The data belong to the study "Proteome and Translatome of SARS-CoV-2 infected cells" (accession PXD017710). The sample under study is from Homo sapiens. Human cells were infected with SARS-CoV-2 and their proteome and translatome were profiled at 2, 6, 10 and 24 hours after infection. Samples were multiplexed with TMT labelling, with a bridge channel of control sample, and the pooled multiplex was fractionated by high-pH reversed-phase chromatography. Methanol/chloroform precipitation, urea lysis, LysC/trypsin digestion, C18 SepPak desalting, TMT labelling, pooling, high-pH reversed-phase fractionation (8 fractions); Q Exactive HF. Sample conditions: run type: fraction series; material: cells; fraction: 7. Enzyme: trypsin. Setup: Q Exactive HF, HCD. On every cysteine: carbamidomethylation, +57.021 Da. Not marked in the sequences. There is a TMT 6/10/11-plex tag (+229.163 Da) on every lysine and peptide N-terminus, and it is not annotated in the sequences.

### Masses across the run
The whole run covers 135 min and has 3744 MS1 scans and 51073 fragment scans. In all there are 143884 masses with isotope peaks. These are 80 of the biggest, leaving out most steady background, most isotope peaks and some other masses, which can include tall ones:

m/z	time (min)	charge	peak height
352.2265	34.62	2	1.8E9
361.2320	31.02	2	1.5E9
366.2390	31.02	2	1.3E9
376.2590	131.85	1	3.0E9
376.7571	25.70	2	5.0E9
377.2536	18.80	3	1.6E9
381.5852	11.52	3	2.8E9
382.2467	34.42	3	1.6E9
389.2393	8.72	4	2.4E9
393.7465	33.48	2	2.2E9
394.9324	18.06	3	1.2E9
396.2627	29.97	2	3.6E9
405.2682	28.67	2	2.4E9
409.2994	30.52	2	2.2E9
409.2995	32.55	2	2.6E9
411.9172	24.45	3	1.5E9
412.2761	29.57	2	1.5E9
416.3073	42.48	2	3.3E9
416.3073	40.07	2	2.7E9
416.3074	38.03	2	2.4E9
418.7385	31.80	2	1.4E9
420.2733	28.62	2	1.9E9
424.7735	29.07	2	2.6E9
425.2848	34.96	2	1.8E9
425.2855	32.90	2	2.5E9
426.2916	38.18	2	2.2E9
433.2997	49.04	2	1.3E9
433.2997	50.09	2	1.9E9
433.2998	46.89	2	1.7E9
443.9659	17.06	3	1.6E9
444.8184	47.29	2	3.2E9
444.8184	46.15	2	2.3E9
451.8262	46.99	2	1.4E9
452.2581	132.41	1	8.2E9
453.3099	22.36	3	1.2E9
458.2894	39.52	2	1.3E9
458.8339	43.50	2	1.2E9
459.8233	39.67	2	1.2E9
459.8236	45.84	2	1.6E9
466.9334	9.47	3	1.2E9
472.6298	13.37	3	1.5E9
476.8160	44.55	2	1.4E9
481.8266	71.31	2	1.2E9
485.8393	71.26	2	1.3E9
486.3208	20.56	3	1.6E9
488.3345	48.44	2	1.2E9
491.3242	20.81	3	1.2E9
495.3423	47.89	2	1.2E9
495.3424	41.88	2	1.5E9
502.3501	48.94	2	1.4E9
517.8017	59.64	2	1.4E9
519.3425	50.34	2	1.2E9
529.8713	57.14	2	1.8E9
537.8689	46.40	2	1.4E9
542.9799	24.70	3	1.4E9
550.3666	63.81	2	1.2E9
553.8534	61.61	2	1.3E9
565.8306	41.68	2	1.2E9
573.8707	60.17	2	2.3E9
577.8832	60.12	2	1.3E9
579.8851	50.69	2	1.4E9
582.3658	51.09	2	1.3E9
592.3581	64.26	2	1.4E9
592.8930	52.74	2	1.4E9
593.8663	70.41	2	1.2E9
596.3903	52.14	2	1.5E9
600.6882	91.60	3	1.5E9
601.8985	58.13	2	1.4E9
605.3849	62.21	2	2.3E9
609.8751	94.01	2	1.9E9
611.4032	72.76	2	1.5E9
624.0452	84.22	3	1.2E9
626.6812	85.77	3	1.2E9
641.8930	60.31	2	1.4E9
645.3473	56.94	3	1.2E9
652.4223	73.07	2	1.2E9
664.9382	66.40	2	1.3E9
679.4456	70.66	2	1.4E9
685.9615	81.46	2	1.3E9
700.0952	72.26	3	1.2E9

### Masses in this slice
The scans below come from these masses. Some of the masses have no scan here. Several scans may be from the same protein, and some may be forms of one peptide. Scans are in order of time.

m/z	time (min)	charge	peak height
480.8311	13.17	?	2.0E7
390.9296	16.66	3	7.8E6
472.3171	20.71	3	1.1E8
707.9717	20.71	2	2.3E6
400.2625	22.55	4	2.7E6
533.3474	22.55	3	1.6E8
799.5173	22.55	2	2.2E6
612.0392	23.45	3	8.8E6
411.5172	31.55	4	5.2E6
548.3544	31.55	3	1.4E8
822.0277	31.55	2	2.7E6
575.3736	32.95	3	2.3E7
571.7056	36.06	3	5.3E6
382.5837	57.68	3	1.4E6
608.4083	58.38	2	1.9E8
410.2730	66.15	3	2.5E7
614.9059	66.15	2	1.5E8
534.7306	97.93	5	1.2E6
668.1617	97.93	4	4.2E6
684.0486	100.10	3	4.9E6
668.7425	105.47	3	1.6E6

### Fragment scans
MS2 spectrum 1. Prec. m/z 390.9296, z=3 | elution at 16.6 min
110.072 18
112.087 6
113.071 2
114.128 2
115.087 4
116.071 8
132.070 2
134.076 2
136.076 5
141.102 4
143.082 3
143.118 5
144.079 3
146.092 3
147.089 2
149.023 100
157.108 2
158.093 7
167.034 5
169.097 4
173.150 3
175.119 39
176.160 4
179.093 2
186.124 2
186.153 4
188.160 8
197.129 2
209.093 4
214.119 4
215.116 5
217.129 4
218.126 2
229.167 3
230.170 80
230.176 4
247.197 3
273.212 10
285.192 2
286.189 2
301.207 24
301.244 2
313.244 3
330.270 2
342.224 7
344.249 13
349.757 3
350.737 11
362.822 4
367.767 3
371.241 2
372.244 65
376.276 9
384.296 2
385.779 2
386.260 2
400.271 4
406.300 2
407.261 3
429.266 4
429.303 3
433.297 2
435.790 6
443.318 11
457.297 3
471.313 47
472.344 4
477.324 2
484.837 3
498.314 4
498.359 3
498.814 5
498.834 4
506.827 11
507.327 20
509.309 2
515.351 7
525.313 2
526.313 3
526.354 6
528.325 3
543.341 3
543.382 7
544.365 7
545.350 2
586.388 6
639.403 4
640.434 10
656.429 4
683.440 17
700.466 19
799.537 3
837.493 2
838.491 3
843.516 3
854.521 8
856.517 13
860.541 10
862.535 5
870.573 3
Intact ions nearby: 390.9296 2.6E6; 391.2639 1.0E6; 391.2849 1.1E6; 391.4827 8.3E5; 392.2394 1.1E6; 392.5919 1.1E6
Marked peaks: 175.119 [y1 +R], 700.466 [y4 +PAK], 350.737 [y4^2+], 799.537 [y5 +V], 400.271 [y5^2+], 870.573 [y6 +A], 435.790 [y6^2+], 301.207 [b1 +A], 372.244 [b2 +A], 471.313 [b3 +V], 639.403 [b5 +PA], 498.834 [b6^2+ +K], 157.108 [y1-H2O], 158.093 [y1-NH3], 515.351 [y2-NH3], 586.388 [y3-NH3], 683.440 [y4-NH3], 342.224 [y4-NH3^2+], 273.212 [a1], 344.249 [a2], 443.318 [a3], 526.354 [PAK internal], 112.087 [immonium R-NH3], 230.170 [whole tag]
Leading candidate: AAVPAKR (99%)
Protein: Nucleolar and coiled-body phosphoprotein 1 (NOLC1, Q14978)

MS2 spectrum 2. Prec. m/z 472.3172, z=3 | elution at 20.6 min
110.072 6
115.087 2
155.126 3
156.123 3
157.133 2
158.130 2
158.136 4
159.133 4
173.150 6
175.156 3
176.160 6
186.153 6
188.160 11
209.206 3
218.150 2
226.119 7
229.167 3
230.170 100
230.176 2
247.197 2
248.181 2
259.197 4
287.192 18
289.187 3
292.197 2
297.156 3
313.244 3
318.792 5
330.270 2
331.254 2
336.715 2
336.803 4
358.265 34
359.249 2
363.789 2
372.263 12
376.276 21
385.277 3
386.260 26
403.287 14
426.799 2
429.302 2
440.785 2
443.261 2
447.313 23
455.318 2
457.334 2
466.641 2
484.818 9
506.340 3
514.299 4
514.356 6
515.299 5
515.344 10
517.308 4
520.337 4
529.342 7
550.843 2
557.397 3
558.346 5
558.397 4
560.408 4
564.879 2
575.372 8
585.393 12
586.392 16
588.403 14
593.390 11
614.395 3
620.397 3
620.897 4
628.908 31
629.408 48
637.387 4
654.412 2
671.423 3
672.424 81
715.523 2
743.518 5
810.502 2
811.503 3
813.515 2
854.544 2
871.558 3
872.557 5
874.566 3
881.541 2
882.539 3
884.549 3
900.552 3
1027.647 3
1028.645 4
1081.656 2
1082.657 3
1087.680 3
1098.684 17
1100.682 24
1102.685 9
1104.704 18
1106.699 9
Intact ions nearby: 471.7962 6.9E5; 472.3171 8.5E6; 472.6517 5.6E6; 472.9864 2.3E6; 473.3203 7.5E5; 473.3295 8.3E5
Marked peaks: 376.276 [y1 +K], 447.313 [y2 +A], 575.372 [y3 +Q], 672.424 [y4 +P], 336.715 [y4^2+], 515.344 [y5^2+ +K], 564.879 [y6^2+ +V], 287.192 [b1 +G], 386.260 [b2 +V], 743.518 [b3 +K], 372.263 [b3^2+], 484.818 [b5^2+ +PQ], 520.337 [b6^2+ +A], 359.249 [y1-NH3], 429.302 [y2-H2O], 558.346 [y3-NH3], 654.412 [y4-H2O], 259.197 [a1], 358.265 [a2], 715.523 [a3], 466.641 [p-NH3^3+], 297.156 [PQA internal], 230.170 [whole tag]
Leading candidate: GVKPQAK (99%)
Protein: Nucleolar and coiled-body phosphoprotein 1 (NOLC1, Q14978)

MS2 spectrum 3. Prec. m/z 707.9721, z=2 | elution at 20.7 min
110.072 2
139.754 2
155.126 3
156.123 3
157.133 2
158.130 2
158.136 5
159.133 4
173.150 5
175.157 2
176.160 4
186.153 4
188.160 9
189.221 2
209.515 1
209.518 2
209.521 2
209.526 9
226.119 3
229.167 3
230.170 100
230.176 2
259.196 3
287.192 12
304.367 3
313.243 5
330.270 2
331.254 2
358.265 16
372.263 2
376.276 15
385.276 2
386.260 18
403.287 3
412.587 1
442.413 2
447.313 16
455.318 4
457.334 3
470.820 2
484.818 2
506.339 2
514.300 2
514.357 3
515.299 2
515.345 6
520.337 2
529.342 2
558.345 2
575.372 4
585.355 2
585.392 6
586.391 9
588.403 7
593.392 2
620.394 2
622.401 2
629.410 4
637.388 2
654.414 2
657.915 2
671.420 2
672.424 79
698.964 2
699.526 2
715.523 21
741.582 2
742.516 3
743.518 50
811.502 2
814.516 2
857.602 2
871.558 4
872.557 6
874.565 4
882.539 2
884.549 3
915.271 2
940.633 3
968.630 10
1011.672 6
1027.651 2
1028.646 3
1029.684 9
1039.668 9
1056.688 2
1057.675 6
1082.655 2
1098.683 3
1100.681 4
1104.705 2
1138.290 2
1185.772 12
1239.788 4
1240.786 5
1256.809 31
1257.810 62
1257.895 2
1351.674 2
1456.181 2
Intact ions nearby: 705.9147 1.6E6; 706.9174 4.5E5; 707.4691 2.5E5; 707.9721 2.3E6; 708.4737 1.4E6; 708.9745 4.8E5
The same neutral mass as scan 2, in a different charge state and at about the same time. Recurring here: scan 2's b3, b5^2+, b6^2+, y1, y2, y3, y4 and y5^2+.
Marked peaks: 376.276 [y1 +K], 447.313 [y2 +A], 575.372 [y3 +Q], 672.424 [y4 +P], 1029.684 [y5 +K], 515.345 [y5^2+], 287.192 [b1 +G], 386.260 [b2 +V], 743.518 [b3 +K], 968.630 [b5 +PQ], 484.818 [b5^2+], 1039.668 [b6 +A], 520.337 [b6^2+], 558.345 [y3-NH3], 654.414 [y4-H2O], 259.196 [a1], 358.265 [a2], 715.523 [a3], 940.633 [a5], 1011.672 [a6], 698.964 [p-H2O^2+], 230.170 [whole tag]
Leading candidate: GVKPQAK (99%)
Protein: Nucleolar and coiled-body phosphoprotein 1 (NOLC1, Q14978)

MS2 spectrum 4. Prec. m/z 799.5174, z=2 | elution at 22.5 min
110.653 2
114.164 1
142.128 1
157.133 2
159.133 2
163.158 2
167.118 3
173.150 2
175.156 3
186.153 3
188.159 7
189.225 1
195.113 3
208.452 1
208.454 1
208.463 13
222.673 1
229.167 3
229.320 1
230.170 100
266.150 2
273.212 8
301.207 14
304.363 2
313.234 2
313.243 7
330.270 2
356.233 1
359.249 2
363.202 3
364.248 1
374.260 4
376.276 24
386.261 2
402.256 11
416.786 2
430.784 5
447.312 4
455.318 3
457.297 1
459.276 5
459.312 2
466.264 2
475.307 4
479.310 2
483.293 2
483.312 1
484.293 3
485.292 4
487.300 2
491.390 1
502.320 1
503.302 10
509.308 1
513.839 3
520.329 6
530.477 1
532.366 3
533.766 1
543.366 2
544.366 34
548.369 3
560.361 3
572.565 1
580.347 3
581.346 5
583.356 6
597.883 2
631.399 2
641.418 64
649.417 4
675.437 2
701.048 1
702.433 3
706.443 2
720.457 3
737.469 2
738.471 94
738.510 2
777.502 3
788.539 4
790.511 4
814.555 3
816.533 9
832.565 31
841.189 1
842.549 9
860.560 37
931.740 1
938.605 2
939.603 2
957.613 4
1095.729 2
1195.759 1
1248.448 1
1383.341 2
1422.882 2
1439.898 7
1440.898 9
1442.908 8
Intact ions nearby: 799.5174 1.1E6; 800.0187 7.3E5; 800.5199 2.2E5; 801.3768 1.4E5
Marked peaks: 376.276 [y1 +K], 447.312 [y2 +A], 544.366 [y3 +P], 641.418 [y4 +P], 738.471 [y5 +P], 1095.729 [y6 +K], 548.369 [y6^2+], 649.417 [y8^2+ +TT], 301.207 [b1 +A], 402.256 [b2 +T], 503.302 [b3 +T], 860.560 [b4 +K], 430.784 [b4^2+], 957.613 [b5 +P], 479.310 [b5^2+], 359.249 [y1-NH3], 485.292 [b3-H2O], 842.549 [b4-H2O], 939.603 [b5-H2O], 273.212 [a1], 374.260 [a2], 475.307 [a3], 832.565 [a4], 790.511 [p-H2O^2+], 167.118 [PP-CO internal], 195.113 [PP internal], 266.150 [PPA internal], 363.202 [PPPA internal], 455.318 [KP internal], 459.312 [TK internal], 560.361 [TTK internal], 230.170 [whole tag]
Leading candidate: ATTKPPPAK (99%)
Protein: Nucleolar and coiled-body phosphoprotein 1 (NOLC1, Q14978)

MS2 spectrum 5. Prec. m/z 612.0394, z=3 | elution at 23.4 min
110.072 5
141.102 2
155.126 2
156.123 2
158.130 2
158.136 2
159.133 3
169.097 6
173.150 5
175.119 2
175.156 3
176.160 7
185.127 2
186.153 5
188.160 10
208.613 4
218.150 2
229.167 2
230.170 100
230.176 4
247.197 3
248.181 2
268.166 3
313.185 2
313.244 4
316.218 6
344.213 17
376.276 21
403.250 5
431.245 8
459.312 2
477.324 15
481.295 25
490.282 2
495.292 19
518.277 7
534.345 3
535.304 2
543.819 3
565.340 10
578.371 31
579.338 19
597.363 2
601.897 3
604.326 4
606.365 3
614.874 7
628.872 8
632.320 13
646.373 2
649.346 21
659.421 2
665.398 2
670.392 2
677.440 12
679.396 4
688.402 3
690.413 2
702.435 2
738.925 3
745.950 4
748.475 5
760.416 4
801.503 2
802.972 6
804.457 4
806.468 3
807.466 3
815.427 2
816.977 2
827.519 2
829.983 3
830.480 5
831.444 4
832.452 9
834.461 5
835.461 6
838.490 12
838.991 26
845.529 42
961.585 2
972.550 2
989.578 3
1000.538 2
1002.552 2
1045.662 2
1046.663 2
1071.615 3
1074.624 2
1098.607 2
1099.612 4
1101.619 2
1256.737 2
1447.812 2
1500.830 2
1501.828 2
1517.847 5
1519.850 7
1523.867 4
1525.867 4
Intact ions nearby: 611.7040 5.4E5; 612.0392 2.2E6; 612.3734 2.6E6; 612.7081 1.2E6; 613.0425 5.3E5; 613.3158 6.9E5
Marked peaks: 376.276 [y1 +K], 477.324 [y2 +T], 578.371 [y3 +T], 677.440 [y4 +V], 748.475 [y5 +A], 845.529 [y6 +P], 601.897 [y7^2+ +K], 702.435 [y9^2+ +SN], 745.950 [y10^2+ +S], 344.213 [b1 +N], 431.245 [b2 +S], 518.277 [b3 +S], 632.320 [b4 +N], 989.578 [b5 +K], 495.292 [b5^2+], 543.819 [b6^2+ +P], 579.338 [b7^2+ +A], 1256.737 [b8 +V], 628.872 [b8^2+], 679.396 [b9^2+ +T], 459.312 [y2-H2O], 827.519 [y6-H2O], 972.550 [b5-NH3], 535.304 [b6-NH3^2+], 670.392 [b9-H2O^2+], 316.218 [a1], 403.250 [a2], 490.282 [a3], 604.326 [a4], 961.585 [a5], 606.365 [p-NH3^3+], 268.166 [PAV internal], 646.373 [SSNK internal], 230.170 [whole tag]
Leading candidate: NSSNKPAVTTK (99%)
Protein: Nucleolar and coiled-body phosphoprotein 1 (NOLC1, Q14978)

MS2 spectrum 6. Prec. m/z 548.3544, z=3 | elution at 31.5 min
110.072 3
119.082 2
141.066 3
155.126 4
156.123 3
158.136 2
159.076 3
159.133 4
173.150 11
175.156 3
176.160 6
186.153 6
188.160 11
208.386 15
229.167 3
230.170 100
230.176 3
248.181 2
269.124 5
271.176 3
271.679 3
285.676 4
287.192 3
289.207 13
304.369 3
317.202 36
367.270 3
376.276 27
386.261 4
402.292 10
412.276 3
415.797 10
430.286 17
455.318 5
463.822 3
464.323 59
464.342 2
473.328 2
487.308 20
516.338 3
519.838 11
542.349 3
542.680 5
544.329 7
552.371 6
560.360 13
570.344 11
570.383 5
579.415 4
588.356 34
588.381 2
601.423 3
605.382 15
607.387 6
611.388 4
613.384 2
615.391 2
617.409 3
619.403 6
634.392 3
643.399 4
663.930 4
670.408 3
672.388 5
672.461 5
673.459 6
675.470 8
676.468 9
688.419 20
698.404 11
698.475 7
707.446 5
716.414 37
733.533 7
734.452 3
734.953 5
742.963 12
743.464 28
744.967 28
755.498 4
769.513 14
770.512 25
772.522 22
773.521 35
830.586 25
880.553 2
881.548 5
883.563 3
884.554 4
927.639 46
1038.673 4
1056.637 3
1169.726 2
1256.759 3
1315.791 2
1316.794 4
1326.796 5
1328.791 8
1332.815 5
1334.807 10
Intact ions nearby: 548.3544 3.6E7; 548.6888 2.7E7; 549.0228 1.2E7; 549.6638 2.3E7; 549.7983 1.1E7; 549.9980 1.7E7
Marked peaks: 376.276 [y1 +K], 733.533 [y2 +K], 367.270 [y2^2+], 830.586 [y3 +P], 415.797 [y3^2+], 927.639 [y4 +P], 464.323 [y4^2+], 607.387 [y7^2+ +GTQ], 663.930 [y8^2+ +L], 317.202 [b1 +S], 430.286 [b2 +L], 487.308 [b3 +G], 588.356 [b4 +T], 716.414 [b5 +Q], 634.392 [b8^2+ +PPK], 1038.673 [y5-NH3], 519.838 [y5-NH3^2+], 412.276 [b2-H2O], 570.344 [b4-H2O], 698.404 [b5-H2O], 289.207 [a1], 402.292 [a2], 560.360 [a4], 688.419 [a5], 542.349 [p-H2O^3+], 542.680 [p-NH3^3+], 141.066 [GT-H2O internal], 159.076 [GT internal], 455.318 [PK internal], 552.371 [PPK internal], 230.170 [whole tag]
Leading candidate: SLGTQPPKK (99%)
Protein: Nucleolar and coiled-body phosphoprotein 1 (NOLC1, Q14978)

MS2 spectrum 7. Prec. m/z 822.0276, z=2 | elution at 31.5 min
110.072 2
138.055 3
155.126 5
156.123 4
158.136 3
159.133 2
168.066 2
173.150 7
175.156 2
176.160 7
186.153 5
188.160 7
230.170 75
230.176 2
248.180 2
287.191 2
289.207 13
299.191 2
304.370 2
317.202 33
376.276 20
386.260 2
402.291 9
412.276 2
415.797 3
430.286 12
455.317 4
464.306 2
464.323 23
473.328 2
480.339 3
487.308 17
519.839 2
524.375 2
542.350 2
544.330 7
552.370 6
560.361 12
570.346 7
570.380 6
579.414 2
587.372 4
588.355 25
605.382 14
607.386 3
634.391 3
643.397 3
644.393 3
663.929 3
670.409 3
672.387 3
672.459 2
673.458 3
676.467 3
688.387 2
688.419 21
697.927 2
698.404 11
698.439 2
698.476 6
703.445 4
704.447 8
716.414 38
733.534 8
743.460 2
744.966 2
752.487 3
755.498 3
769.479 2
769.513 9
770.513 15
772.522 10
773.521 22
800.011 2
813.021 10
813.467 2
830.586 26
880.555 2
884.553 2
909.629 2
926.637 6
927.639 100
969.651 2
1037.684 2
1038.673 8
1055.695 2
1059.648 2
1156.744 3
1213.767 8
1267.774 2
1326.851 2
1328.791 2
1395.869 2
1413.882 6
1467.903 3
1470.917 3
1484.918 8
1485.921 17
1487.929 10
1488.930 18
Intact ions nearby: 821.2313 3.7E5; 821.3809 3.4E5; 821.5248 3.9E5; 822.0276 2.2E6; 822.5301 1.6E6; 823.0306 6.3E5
Same neutral mass as scan 6, in a different charge state and at about the same time. Recurring here: that scan's b8^2+, y1, y2, y3, y4, y4^2+, y7^2+ and y8^2+.
Marked peaks: 376.276 [y1 +K], 733.534 [y2 +K], 830.586 [y3 +P], 927.639 [y4 +P], 464.323 [y4^2+], 1055.695 [y5 +Q], 1156.744 [y6 +T], 1213.767 [y7 +G], 607.386 [y7^2+], 1326.851 [y8 +L], 663.929 [y8^2+], 317.202 [b1 +S], 430.286 [b2 +L], 487.308 [b3 +G], 588.355 [b4 +T], 716.414 [b5 +Q], 813.467 [b6 +P], 1267.774 [b8 +PK], 634.391 [b8^2+], 909.629 [y4-H2O], 1038.673 [y5-NH3], 519.839 [y5-NH3^2+], 412.276 [b2-H2O], 570.346 [b4-H2O], 698.404 [b5-H2O], 289.207 [a1], 402.291 [a2], 560.361 [a4], 688.419 [a5], 813.021 [p-H2O^2+], 455.317 [PK internal], 552.370 [PPK internal], 230.170 [whole tag]
Leading candidate: SLGTQPPKK (99%)
Protein: Nucleolar and coiled-body phosphoprotein 1 (NOLC1, Q14978)

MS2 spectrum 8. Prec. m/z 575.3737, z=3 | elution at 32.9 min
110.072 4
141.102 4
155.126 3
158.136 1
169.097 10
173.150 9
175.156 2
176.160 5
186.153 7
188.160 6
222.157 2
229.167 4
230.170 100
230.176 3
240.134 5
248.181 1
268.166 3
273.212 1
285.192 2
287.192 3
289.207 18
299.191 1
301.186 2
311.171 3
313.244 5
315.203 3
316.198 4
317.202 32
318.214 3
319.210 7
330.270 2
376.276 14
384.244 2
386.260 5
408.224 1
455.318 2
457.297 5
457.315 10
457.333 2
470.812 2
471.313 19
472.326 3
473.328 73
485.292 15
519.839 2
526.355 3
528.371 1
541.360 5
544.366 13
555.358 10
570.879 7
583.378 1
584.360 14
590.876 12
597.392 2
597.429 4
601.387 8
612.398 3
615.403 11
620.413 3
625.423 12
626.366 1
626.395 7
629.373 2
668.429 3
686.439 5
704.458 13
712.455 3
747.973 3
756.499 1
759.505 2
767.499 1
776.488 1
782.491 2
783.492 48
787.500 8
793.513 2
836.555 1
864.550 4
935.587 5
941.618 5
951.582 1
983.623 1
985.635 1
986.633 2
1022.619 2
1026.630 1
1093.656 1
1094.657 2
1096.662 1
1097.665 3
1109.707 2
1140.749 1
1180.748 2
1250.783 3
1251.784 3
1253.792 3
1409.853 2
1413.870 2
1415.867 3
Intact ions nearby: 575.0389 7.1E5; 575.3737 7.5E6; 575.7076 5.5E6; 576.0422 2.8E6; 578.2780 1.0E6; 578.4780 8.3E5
Marked peaks: 376.276 [y1 +K], 473.328 [y2 +P], 544.366 [y3 +A], 615.403 [y4 +A], 686.439 [y5 +A], 783.492 [y6 +P], 1140.749 [y7 +K], 570.879 [y7^2+], 620.413 [y8^2+ +V], 704.458 [y10^2+ +PA], 317.202 [b1 +S], 485.292 [b3 +PA], 584.360 [b4 +V], 941.618 [b5 +K], 471.313 [b5^2+], 519.839 [b6^2+ +P], 1109.707 [b7 +A], 555.358 [b7^2+], 1180.748 [b8 +A], 590.876 [b8^2+], 1251.784 [b9 +A], 626.395 [b9^2+], 455.318 [y2-H2O], 526.355 [y3-H2O], 597.392 [y4-H2O], 289.207 [a1], 386.260 [a2], 457.297 [a3], 141.102 [PA-CO internal], 169.097 [PA internal], 240.134 [PAA internal], 268.166 [PAV internal], 311.171 [PAAA internal], 408.224 [PAAAP internal], 457.333 [VK internal], 528.371 [AVK internal], 625.423 [PAVK internal], 793.513 [PAVKPA internal], 230.170 [whole tag]
Leading candidate: SPAVKPAAAPK (99%)
Protein: Nucleolar and coiled-body phosphoprotein 1 (NOLC1, Q14978)

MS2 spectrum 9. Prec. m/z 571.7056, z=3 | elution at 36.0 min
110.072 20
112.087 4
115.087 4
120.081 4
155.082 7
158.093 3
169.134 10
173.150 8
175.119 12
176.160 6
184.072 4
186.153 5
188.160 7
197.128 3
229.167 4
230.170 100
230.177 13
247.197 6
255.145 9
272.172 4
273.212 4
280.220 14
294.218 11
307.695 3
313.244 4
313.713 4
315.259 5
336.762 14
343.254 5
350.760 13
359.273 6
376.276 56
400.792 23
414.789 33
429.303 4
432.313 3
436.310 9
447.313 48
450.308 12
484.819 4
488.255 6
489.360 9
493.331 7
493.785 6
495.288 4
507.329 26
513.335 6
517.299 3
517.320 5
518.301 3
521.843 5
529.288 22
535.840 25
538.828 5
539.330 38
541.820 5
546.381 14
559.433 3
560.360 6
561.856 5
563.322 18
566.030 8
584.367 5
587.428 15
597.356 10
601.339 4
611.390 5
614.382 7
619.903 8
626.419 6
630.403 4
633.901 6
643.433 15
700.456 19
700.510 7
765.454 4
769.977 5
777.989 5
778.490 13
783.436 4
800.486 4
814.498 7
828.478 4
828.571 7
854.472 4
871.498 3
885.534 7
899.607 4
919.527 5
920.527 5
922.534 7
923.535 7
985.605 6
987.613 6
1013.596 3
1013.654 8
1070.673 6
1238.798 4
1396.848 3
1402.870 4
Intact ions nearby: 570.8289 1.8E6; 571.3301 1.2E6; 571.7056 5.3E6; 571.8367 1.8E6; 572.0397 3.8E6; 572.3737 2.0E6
Marked peaks: 376.276 [y1 +K], 447.313 [y2 +A], 546.381 [y3 +V], 643.433 [y4 +P], 700.456 [y5 +G], 814.498 [y6 +N], 885.534 [y7 +A], 1013.596 [y8 +Q], 587.428 [b1 +K], 294.218 [b1^2+], 700.510 [b2 +L], 350.760 [b2^2+], 828.571 [b3 +Q], 414.789 [b3^2+], 899.607 [b4 +A], 450.308 [b4^2+], 1013.654 [b5 +N], 507.329 [b5^2+], 1070.673 [b6 +G], 535.840 [b6^2+], 584.367 [b7^2+ +P], 633.901 [b8^2+ +V], 429.303 [y2-H2O], 559.433 [a1], 566.030 [p-NH3^3+], 230.170 [whole tag]
Leading candidate: KLQANGPVAK (99%)
Protein: Nucleolar and coiled-body phosphoprotein 1 (NOLC1, Q14978)

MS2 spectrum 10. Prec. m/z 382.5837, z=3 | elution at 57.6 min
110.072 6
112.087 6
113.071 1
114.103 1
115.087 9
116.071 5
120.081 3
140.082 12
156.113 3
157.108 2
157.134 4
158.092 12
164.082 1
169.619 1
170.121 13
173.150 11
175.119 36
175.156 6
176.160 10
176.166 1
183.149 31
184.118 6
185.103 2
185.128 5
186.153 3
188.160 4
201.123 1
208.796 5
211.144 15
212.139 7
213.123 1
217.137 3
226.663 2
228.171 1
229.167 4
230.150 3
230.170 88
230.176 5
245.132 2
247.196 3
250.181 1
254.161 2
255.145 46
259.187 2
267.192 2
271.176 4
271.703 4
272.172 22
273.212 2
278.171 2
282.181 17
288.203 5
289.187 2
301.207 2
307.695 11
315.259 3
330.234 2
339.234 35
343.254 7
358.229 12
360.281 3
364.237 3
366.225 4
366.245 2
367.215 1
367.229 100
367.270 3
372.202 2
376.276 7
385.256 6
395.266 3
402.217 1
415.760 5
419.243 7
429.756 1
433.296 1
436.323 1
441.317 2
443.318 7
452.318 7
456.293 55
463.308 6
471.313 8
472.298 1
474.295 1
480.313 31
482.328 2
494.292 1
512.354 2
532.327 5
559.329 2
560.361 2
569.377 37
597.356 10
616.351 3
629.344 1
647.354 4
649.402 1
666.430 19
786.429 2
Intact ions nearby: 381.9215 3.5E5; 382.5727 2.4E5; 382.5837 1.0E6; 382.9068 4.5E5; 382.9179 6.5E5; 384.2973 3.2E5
Marked peaks: 175.119 [y1 +R], 272.172 [y2 +P], 385.256 [y3 +L], 456.293 [y4 +A], 569.377 [y5 +L], 666.430 [y6 +P], 367.229 [b1 +H], 184.118 [b1^2+], 480.313 [b2 +I], 289.187 [b3^2+ +P], 157.108 [y1-H2O], 158.092 [y1-NH3], 254.161 [y2-H2O], 255.145 [y2-NH3], 649.402 [y6-NH3], 339.234 [a1], 452.318 [a2], 157.134 [LA-CO internal], 183.149 [IP-CO internal], 185.128 [LA internal], 211.144 [IP internal], 282.181 [PLA internal], 395.266 [IPLA internal], 110.072 [immonium H], 112.087 [immonium R-NH3], 230.170 [whole tag]
Leading candidate: HIPLALPR (99%)
Protein: Ras GTPase-activating protein nGAP (RASAL2, Q9UJF2)

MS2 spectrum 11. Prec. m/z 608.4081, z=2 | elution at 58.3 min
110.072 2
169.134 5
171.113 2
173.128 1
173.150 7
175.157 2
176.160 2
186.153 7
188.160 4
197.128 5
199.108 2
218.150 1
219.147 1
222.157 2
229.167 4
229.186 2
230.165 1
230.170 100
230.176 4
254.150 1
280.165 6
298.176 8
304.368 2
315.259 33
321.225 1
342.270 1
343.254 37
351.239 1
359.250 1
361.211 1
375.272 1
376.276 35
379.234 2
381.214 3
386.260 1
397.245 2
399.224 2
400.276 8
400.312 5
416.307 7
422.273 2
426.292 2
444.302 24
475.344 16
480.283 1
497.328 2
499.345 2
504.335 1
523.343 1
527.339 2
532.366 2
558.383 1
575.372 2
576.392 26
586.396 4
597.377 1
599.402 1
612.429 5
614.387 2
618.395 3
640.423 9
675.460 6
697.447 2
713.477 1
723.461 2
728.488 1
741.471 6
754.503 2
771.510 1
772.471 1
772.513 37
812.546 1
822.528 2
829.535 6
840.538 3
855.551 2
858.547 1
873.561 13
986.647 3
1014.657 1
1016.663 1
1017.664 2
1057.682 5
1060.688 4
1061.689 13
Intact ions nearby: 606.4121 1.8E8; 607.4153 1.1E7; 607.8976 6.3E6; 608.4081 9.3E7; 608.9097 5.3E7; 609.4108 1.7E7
Marked peaks: 376.276 [y1 +K], 475.344 [y2 +V], 576.392 [y3 +T], 675.460 [y4 +V], 772.513 [y5 +P], 873.561 [y6 +T], 343.254 [b1 +I], 444.302 [b2 +T], 640.423 [b4 +PV], 741.471 [b5 +T], 840.538 [b6 +V], 359.250 [y1-NH3], 558.383 [y3-H2O], 754.503 [y5-H2O], 855.551 [y6-H2O], 426.292 [b2-H2O], 523.343 [b3-H2O], 723.461 [b5-H2O], 822.528 [b6-H2O], 315.259 [a1], 416.307 [a2], 612.429 [a4], 713.477 [a5], 812.546 [a6], 599.402 [p-H2O^2+], 169.134 [PV-CO internal], 171.113 [TP-CO internal], 197.128 [PV internal], 199.108 [TP internal], 280.165 [TPV-H2O internal], 298.176 [TPV internal], 397.245 [PVTV internal], 399.224 [TPVT internal], 230.170 [whole tag]
Leading candidate: ITPVTVK (99%)
Protein: Nucleolar and coiled-body phosphoprotein 1 (NOLC1, Q14978)

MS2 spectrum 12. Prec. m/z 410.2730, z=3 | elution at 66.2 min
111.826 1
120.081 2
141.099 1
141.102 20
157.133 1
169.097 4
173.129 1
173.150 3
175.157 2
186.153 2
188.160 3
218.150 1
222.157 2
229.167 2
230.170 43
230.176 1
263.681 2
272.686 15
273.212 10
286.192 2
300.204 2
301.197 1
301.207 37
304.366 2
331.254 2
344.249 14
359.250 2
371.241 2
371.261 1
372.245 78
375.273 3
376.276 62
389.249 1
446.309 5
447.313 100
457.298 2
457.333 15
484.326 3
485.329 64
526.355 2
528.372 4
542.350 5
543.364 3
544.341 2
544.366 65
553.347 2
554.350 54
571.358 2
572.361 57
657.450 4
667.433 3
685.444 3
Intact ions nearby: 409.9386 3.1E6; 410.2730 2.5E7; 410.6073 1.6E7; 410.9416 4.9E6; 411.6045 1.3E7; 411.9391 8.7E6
Marked peaks: 376.276 [y1 +K], 447.313 [y2 +A], 544.366 [y3 +P], 272.686 [y3^2+], 657.450 [y4 +L], 301.207 [b1 +A], 372.245 [b2 +A], 485.329 [b3 +L], 572.361 [b4 +S], 685.444 [b5 +L], 359.250 [y1-NH3], 526.355 [y3-H2O], 554.350 [b4-H2O], 667.433 [b5-H2O], 273.212 [a1], 344.249 [a2], 457.333 [a3], 141.102 [PA-CO internal], 169.097 [PA internal], 230.170 [whole tag]
Leading candidate: AALSLPAK (99%)
Protein: Nucleolar and coiled-body phosphoprotein 1 (NOLC1, Q14978)

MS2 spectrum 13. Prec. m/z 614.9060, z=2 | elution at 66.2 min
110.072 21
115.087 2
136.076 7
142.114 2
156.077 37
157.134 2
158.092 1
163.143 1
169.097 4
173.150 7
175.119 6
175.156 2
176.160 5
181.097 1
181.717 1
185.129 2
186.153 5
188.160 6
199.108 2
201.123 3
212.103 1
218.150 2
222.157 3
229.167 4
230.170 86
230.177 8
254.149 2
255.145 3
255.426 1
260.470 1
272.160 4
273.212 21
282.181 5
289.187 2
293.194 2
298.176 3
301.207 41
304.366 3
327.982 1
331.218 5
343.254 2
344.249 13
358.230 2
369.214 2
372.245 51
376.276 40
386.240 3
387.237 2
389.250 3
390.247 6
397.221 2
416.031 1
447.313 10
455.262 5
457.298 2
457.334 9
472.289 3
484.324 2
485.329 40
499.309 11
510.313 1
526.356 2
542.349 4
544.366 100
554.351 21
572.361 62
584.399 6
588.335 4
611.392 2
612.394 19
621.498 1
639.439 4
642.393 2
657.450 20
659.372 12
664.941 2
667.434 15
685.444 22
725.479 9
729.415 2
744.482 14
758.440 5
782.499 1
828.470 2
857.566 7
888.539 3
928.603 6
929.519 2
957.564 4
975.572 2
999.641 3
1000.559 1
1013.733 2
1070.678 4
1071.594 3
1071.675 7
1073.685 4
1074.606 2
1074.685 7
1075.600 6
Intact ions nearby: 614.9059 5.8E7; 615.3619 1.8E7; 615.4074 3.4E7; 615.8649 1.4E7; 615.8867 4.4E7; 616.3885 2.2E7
Same neutral mass as scan 12, at another charge and at about the same time. Shared peaks include that scan's b2, b3, b4, b5, y1, y2, y3 and y4.
Marked peaks: 376.276 [y1 +K], 447.313 [y2 +A], 544.366 [y3 +P], 657.450 [y4 +L], 744.482 [y5 +S], 857.566 [y6 +L], 928.603 [y7 +A], 301.207 [b1 +A], 372.245 [b2 +A], 485.329 [b3 +L], 572.361 [b4 +S], 685.444 [b5 +L], 782.499 [b6 +P], 526.356 [y3-H2O], 639.439 [y4-H2O], 554.351 [b4-H2O], 667.434 [b5-H2O], 273.212 [a1], 344.249 [a2], 457.334 [a3], 157.134 [AL-CO internal], 169.097 [PA internal], 185.129 [AL internal], 201.123 [LS internal], 254.149 [ALS-H2O internal], 272.160 [ALS internal], 282.181 [LPA internal], 298.176 [SLP internal], 369.214 [SLPA internal], 230.170 [whole tag]
Leading candidate: AALSLPAK (99%)
Protein: Nucleolar and coiled-body phosphoprotein 1 (NOLC1, Q14978)

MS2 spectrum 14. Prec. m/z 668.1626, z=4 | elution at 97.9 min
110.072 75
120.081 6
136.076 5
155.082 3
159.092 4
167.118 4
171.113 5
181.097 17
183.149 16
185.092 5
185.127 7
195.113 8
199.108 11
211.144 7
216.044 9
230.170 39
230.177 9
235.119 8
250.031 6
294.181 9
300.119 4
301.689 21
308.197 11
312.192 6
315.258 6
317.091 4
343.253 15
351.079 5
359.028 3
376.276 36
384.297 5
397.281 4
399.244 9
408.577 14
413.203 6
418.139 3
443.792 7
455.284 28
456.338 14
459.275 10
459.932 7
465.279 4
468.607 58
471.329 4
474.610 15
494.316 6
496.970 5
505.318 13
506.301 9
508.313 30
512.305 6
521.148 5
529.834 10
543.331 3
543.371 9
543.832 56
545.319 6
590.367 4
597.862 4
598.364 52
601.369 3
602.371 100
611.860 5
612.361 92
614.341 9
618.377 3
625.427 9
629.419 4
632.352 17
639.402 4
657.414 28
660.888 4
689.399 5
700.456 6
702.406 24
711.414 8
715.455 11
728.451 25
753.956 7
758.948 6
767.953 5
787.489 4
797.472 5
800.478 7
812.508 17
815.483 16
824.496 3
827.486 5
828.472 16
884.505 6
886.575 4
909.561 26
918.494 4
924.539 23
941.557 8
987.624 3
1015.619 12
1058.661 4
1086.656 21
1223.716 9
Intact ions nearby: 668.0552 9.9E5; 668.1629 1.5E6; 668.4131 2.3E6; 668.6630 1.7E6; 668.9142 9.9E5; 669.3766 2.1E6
Marked peaks: 376.276 [y1 +K], 505.318 [y2 +E], 602.371 [y3 +P], 301.689 [y3^2+], 715.455 [y4 +L], 812.508 [y5 +P], 909.561 [y6 +P], 455.284 [y6^2+], 886.575 [b4], 443.792 [b4^2+], 1015.619 [b5 +E], 508.313 [b5^2+], 1086.656 [b6 +A], 543.832 [b6^2+], 1223.716 [b7 +H], 612.361 [b7^2+], 408.577 [b7^3+], 660.888 [b8^2+ +P], 711.414 [b9^2+ +T], 474.610 [b9^3+], 767.953 [b10^2+ +L], 512.305 [b10^3+], 824.496 [b11^2+ +I], 702.406 [b9-H2O^2+], 758.948 [b10-H2O^2+], 815.483 [b11-H2O^2+], 987.624 [a5], 1058.661 [a6], 167.118 [PP-CO internal], 171.113 [PT-CO internal], 181.097 [PT-H2O internal], 183.149 [IP-CO internal], 195.113 [PP internal], 199.108 [PT internal], 211.144 [IP internal], 235.119 [HP internal], 294.181 [PTL-H2O internal], 308.197 [IPP internal], 312.192 [PTL internal], 110.072 [immonium H], 230.170 [whole tag]
Leading candidate: GKLEEAHPTLIIPPLPEK (99%)
Protein: Sorting nexin-7 (SNX7, Q9UNH6)

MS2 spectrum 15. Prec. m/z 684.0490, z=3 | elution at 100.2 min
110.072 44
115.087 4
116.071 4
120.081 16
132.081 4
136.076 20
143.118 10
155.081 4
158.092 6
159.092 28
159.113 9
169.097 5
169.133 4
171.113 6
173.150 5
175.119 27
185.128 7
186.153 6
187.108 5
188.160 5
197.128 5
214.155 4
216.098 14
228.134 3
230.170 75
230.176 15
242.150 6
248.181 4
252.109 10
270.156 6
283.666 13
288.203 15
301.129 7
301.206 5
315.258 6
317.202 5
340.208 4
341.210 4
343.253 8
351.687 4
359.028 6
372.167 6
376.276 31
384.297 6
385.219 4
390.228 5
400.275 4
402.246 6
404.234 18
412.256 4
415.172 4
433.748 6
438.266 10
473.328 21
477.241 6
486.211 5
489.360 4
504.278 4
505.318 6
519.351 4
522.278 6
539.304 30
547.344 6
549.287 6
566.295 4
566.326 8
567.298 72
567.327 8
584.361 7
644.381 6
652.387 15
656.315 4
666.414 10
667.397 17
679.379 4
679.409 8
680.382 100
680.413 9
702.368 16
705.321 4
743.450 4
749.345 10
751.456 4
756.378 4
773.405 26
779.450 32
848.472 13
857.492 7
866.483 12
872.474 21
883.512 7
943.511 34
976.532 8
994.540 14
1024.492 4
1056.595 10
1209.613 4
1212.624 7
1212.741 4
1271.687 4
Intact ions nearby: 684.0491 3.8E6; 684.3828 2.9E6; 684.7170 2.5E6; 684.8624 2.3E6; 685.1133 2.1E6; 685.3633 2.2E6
Marked peaks: 175.119 [y1 +R], 288.203 [y2 +I], 402.246 [y3 +N], 539.304 [y4 +H], 270.156 [y4^2+], 702.368 [y5 +Y], 351.687 [y5^2+], 773.405 [y6 +A], 872.474 [y7 +V], 943.511 [y8 +A], 1056.595 [y9 +I], 1271.687 [y11 +SQ], 317.202 [b1 +S], 404.234 [b2 +S], 567.298 [b3 +Y], 680.382 [b4 +I], 779.450 [b5 +V], 866.483 [b6 +S], 994.540 [b7 +Q], 158.092 [y1-NH3], 385.219 [y3-NH3], 522.278 [y4-NH3], 756.378 [y6-NH3], 549.287 [b3-H2O], 848.472 [b6-H2O], 976.532 [b7-H2O], 652.387 [a4], 751.456 [a5], 143.118 [AV-CO internal], 159.113 [VS-CO internal], 169.097 [VS-H2O internal], 171.113 [AV internal], 185.128 [IA internal], 187.108 [VS internal], 214.155 [QI-CO internal], 216.098 [SQ internal], 228.134 [NI internal], 242.150 [QI internal], 252.109 [HN internal], 301.129 [YH internal], 372.167 [AYH internal], 412.256 [QIAV internal], 415.172 [YHN internal], 486.211 [AYHN internal], 110.072 [immonium H], 136.076 [immonium Y], 230.170 [whole tag]
Leading candidate: SSYIVSQIAVAYHNIR (99%)
Protein: Cell division cycle protein 23 homolog (CDC23, Q9UJX2)

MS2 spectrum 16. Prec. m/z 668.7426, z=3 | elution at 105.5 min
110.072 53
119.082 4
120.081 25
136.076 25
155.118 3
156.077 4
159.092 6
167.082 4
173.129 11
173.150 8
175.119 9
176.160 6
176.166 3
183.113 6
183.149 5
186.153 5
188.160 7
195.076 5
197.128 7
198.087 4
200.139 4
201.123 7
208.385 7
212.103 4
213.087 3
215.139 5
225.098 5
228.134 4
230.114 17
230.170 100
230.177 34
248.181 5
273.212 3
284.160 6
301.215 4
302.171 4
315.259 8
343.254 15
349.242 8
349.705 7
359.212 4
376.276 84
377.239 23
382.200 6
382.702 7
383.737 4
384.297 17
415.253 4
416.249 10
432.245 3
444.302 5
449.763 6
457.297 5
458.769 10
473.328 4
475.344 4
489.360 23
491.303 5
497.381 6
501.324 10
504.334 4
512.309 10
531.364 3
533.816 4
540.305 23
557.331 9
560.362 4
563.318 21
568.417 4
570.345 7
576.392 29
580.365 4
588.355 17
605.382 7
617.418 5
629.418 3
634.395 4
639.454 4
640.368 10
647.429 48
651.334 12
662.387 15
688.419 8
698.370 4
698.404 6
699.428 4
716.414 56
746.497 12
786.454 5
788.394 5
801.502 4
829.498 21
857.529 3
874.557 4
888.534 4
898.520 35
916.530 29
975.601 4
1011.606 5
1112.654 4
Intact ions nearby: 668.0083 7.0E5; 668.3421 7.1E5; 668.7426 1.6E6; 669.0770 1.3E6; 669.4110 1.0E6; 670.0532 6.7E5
Marked peaks: 376.276 [y1 +K], 489.360 [y2 +I], 576.392 [y3 +S], 647.429 [y4 +A], 746.497 [y5 +V], 874.557 [y6 +Q], 975.601 [y7 +T], 343.254 [b1 +L], 444.302 [b2 +T], 501.324 [b3 +G], 588.355 [b4 +S], 716.414 [b5 +Q], 829.498 [b6 +L], 916.530 [b7 +S], 629.418 [y4-H2O], 857.529 [y6-NH3], 570.345 [b4-H2O], 698.404 [b5-H2O], 898.520 [b7-H2O], 1011.606 [b8-H2O], 1112.654 [b9-H2O], 315.259 [a1], 473.328 [a3], 560.362 [a4], 688.419 [a5], 801.502 [a6], 888.534 [a7], 284.160 [SIT-H2O internal], 302.171 [SIT internal], 415.253 [LSIT internal], 230.170 [whole tag]
Leading candidate: LTGSQLSITQVASIK (99%)
Protein: Ras GTPase-activating protein nGAP (RASAL2, Q9UJF2)

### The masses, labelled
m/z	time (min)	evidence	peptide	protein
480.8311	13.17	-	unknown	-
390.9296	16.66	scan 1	AAVPAKR	NOLC1
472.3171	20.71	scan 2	GVKPQAK	NOLC1
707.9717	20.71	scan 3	GVKPQAK	NOLC1
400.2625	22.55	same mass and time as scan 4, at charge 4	ATTKPPPAK	NOLC1
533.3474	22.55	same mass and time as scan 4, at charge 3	ATTKPPPAK	NOLC1
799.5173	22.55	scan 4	ATTKPPPAK	NOLC1
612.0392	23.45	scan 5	NSSNKPAVTTK	NOLC1
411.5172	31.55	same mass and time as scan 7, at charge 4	SLGTQPPKK	NOLC1
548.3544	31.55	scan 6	SLGTQPPKK	NOLC1
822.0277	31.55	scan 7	SLGTQPPKK	NOLC1
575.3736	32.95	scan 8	SPAVKPAAAPK	NOLC1
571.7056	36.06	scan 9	KLQANGPVAK	NOLC1
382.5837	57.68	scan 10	HIPLALPR	RASAL2
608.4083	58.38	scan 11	ITPVTVK	NOLC1
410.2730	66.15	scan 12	AALSLPAK	NOLC1
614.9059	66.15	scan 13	AALSLPAK	NOLC1
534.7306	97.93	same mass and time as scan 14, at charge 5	GKLEEAHPTLIIPPLPEK	SNX7
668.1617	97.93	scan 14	GKLEEAHPTLIIPPLPEK	SNX7
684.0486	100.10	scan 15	SSYIVSQIAVAYHNIR	CDC23
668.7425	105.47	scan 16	LTGSQLSITQVASIK	RASAL2

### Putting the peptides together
- Scans 1, 2, 3, 4, 5, 6, 7, 8, 9, 11, 12 and 13: 9 peptides of Nucleolar and coiled-body phosphoprotein 1 (NOLC1, Q14978). These scans cover residues 67-76, 105-111, 149-155, 187-193, 303-311, 348-356, 386-407 and 453-460 of its 699 residues.
- Scans 10 and 16: 2 peptides of Ras GTPase-activating protein nGAP (RASAL2, Q9UJF2). These scans cover residues 733-747 and 854-861 of its 1139 residues.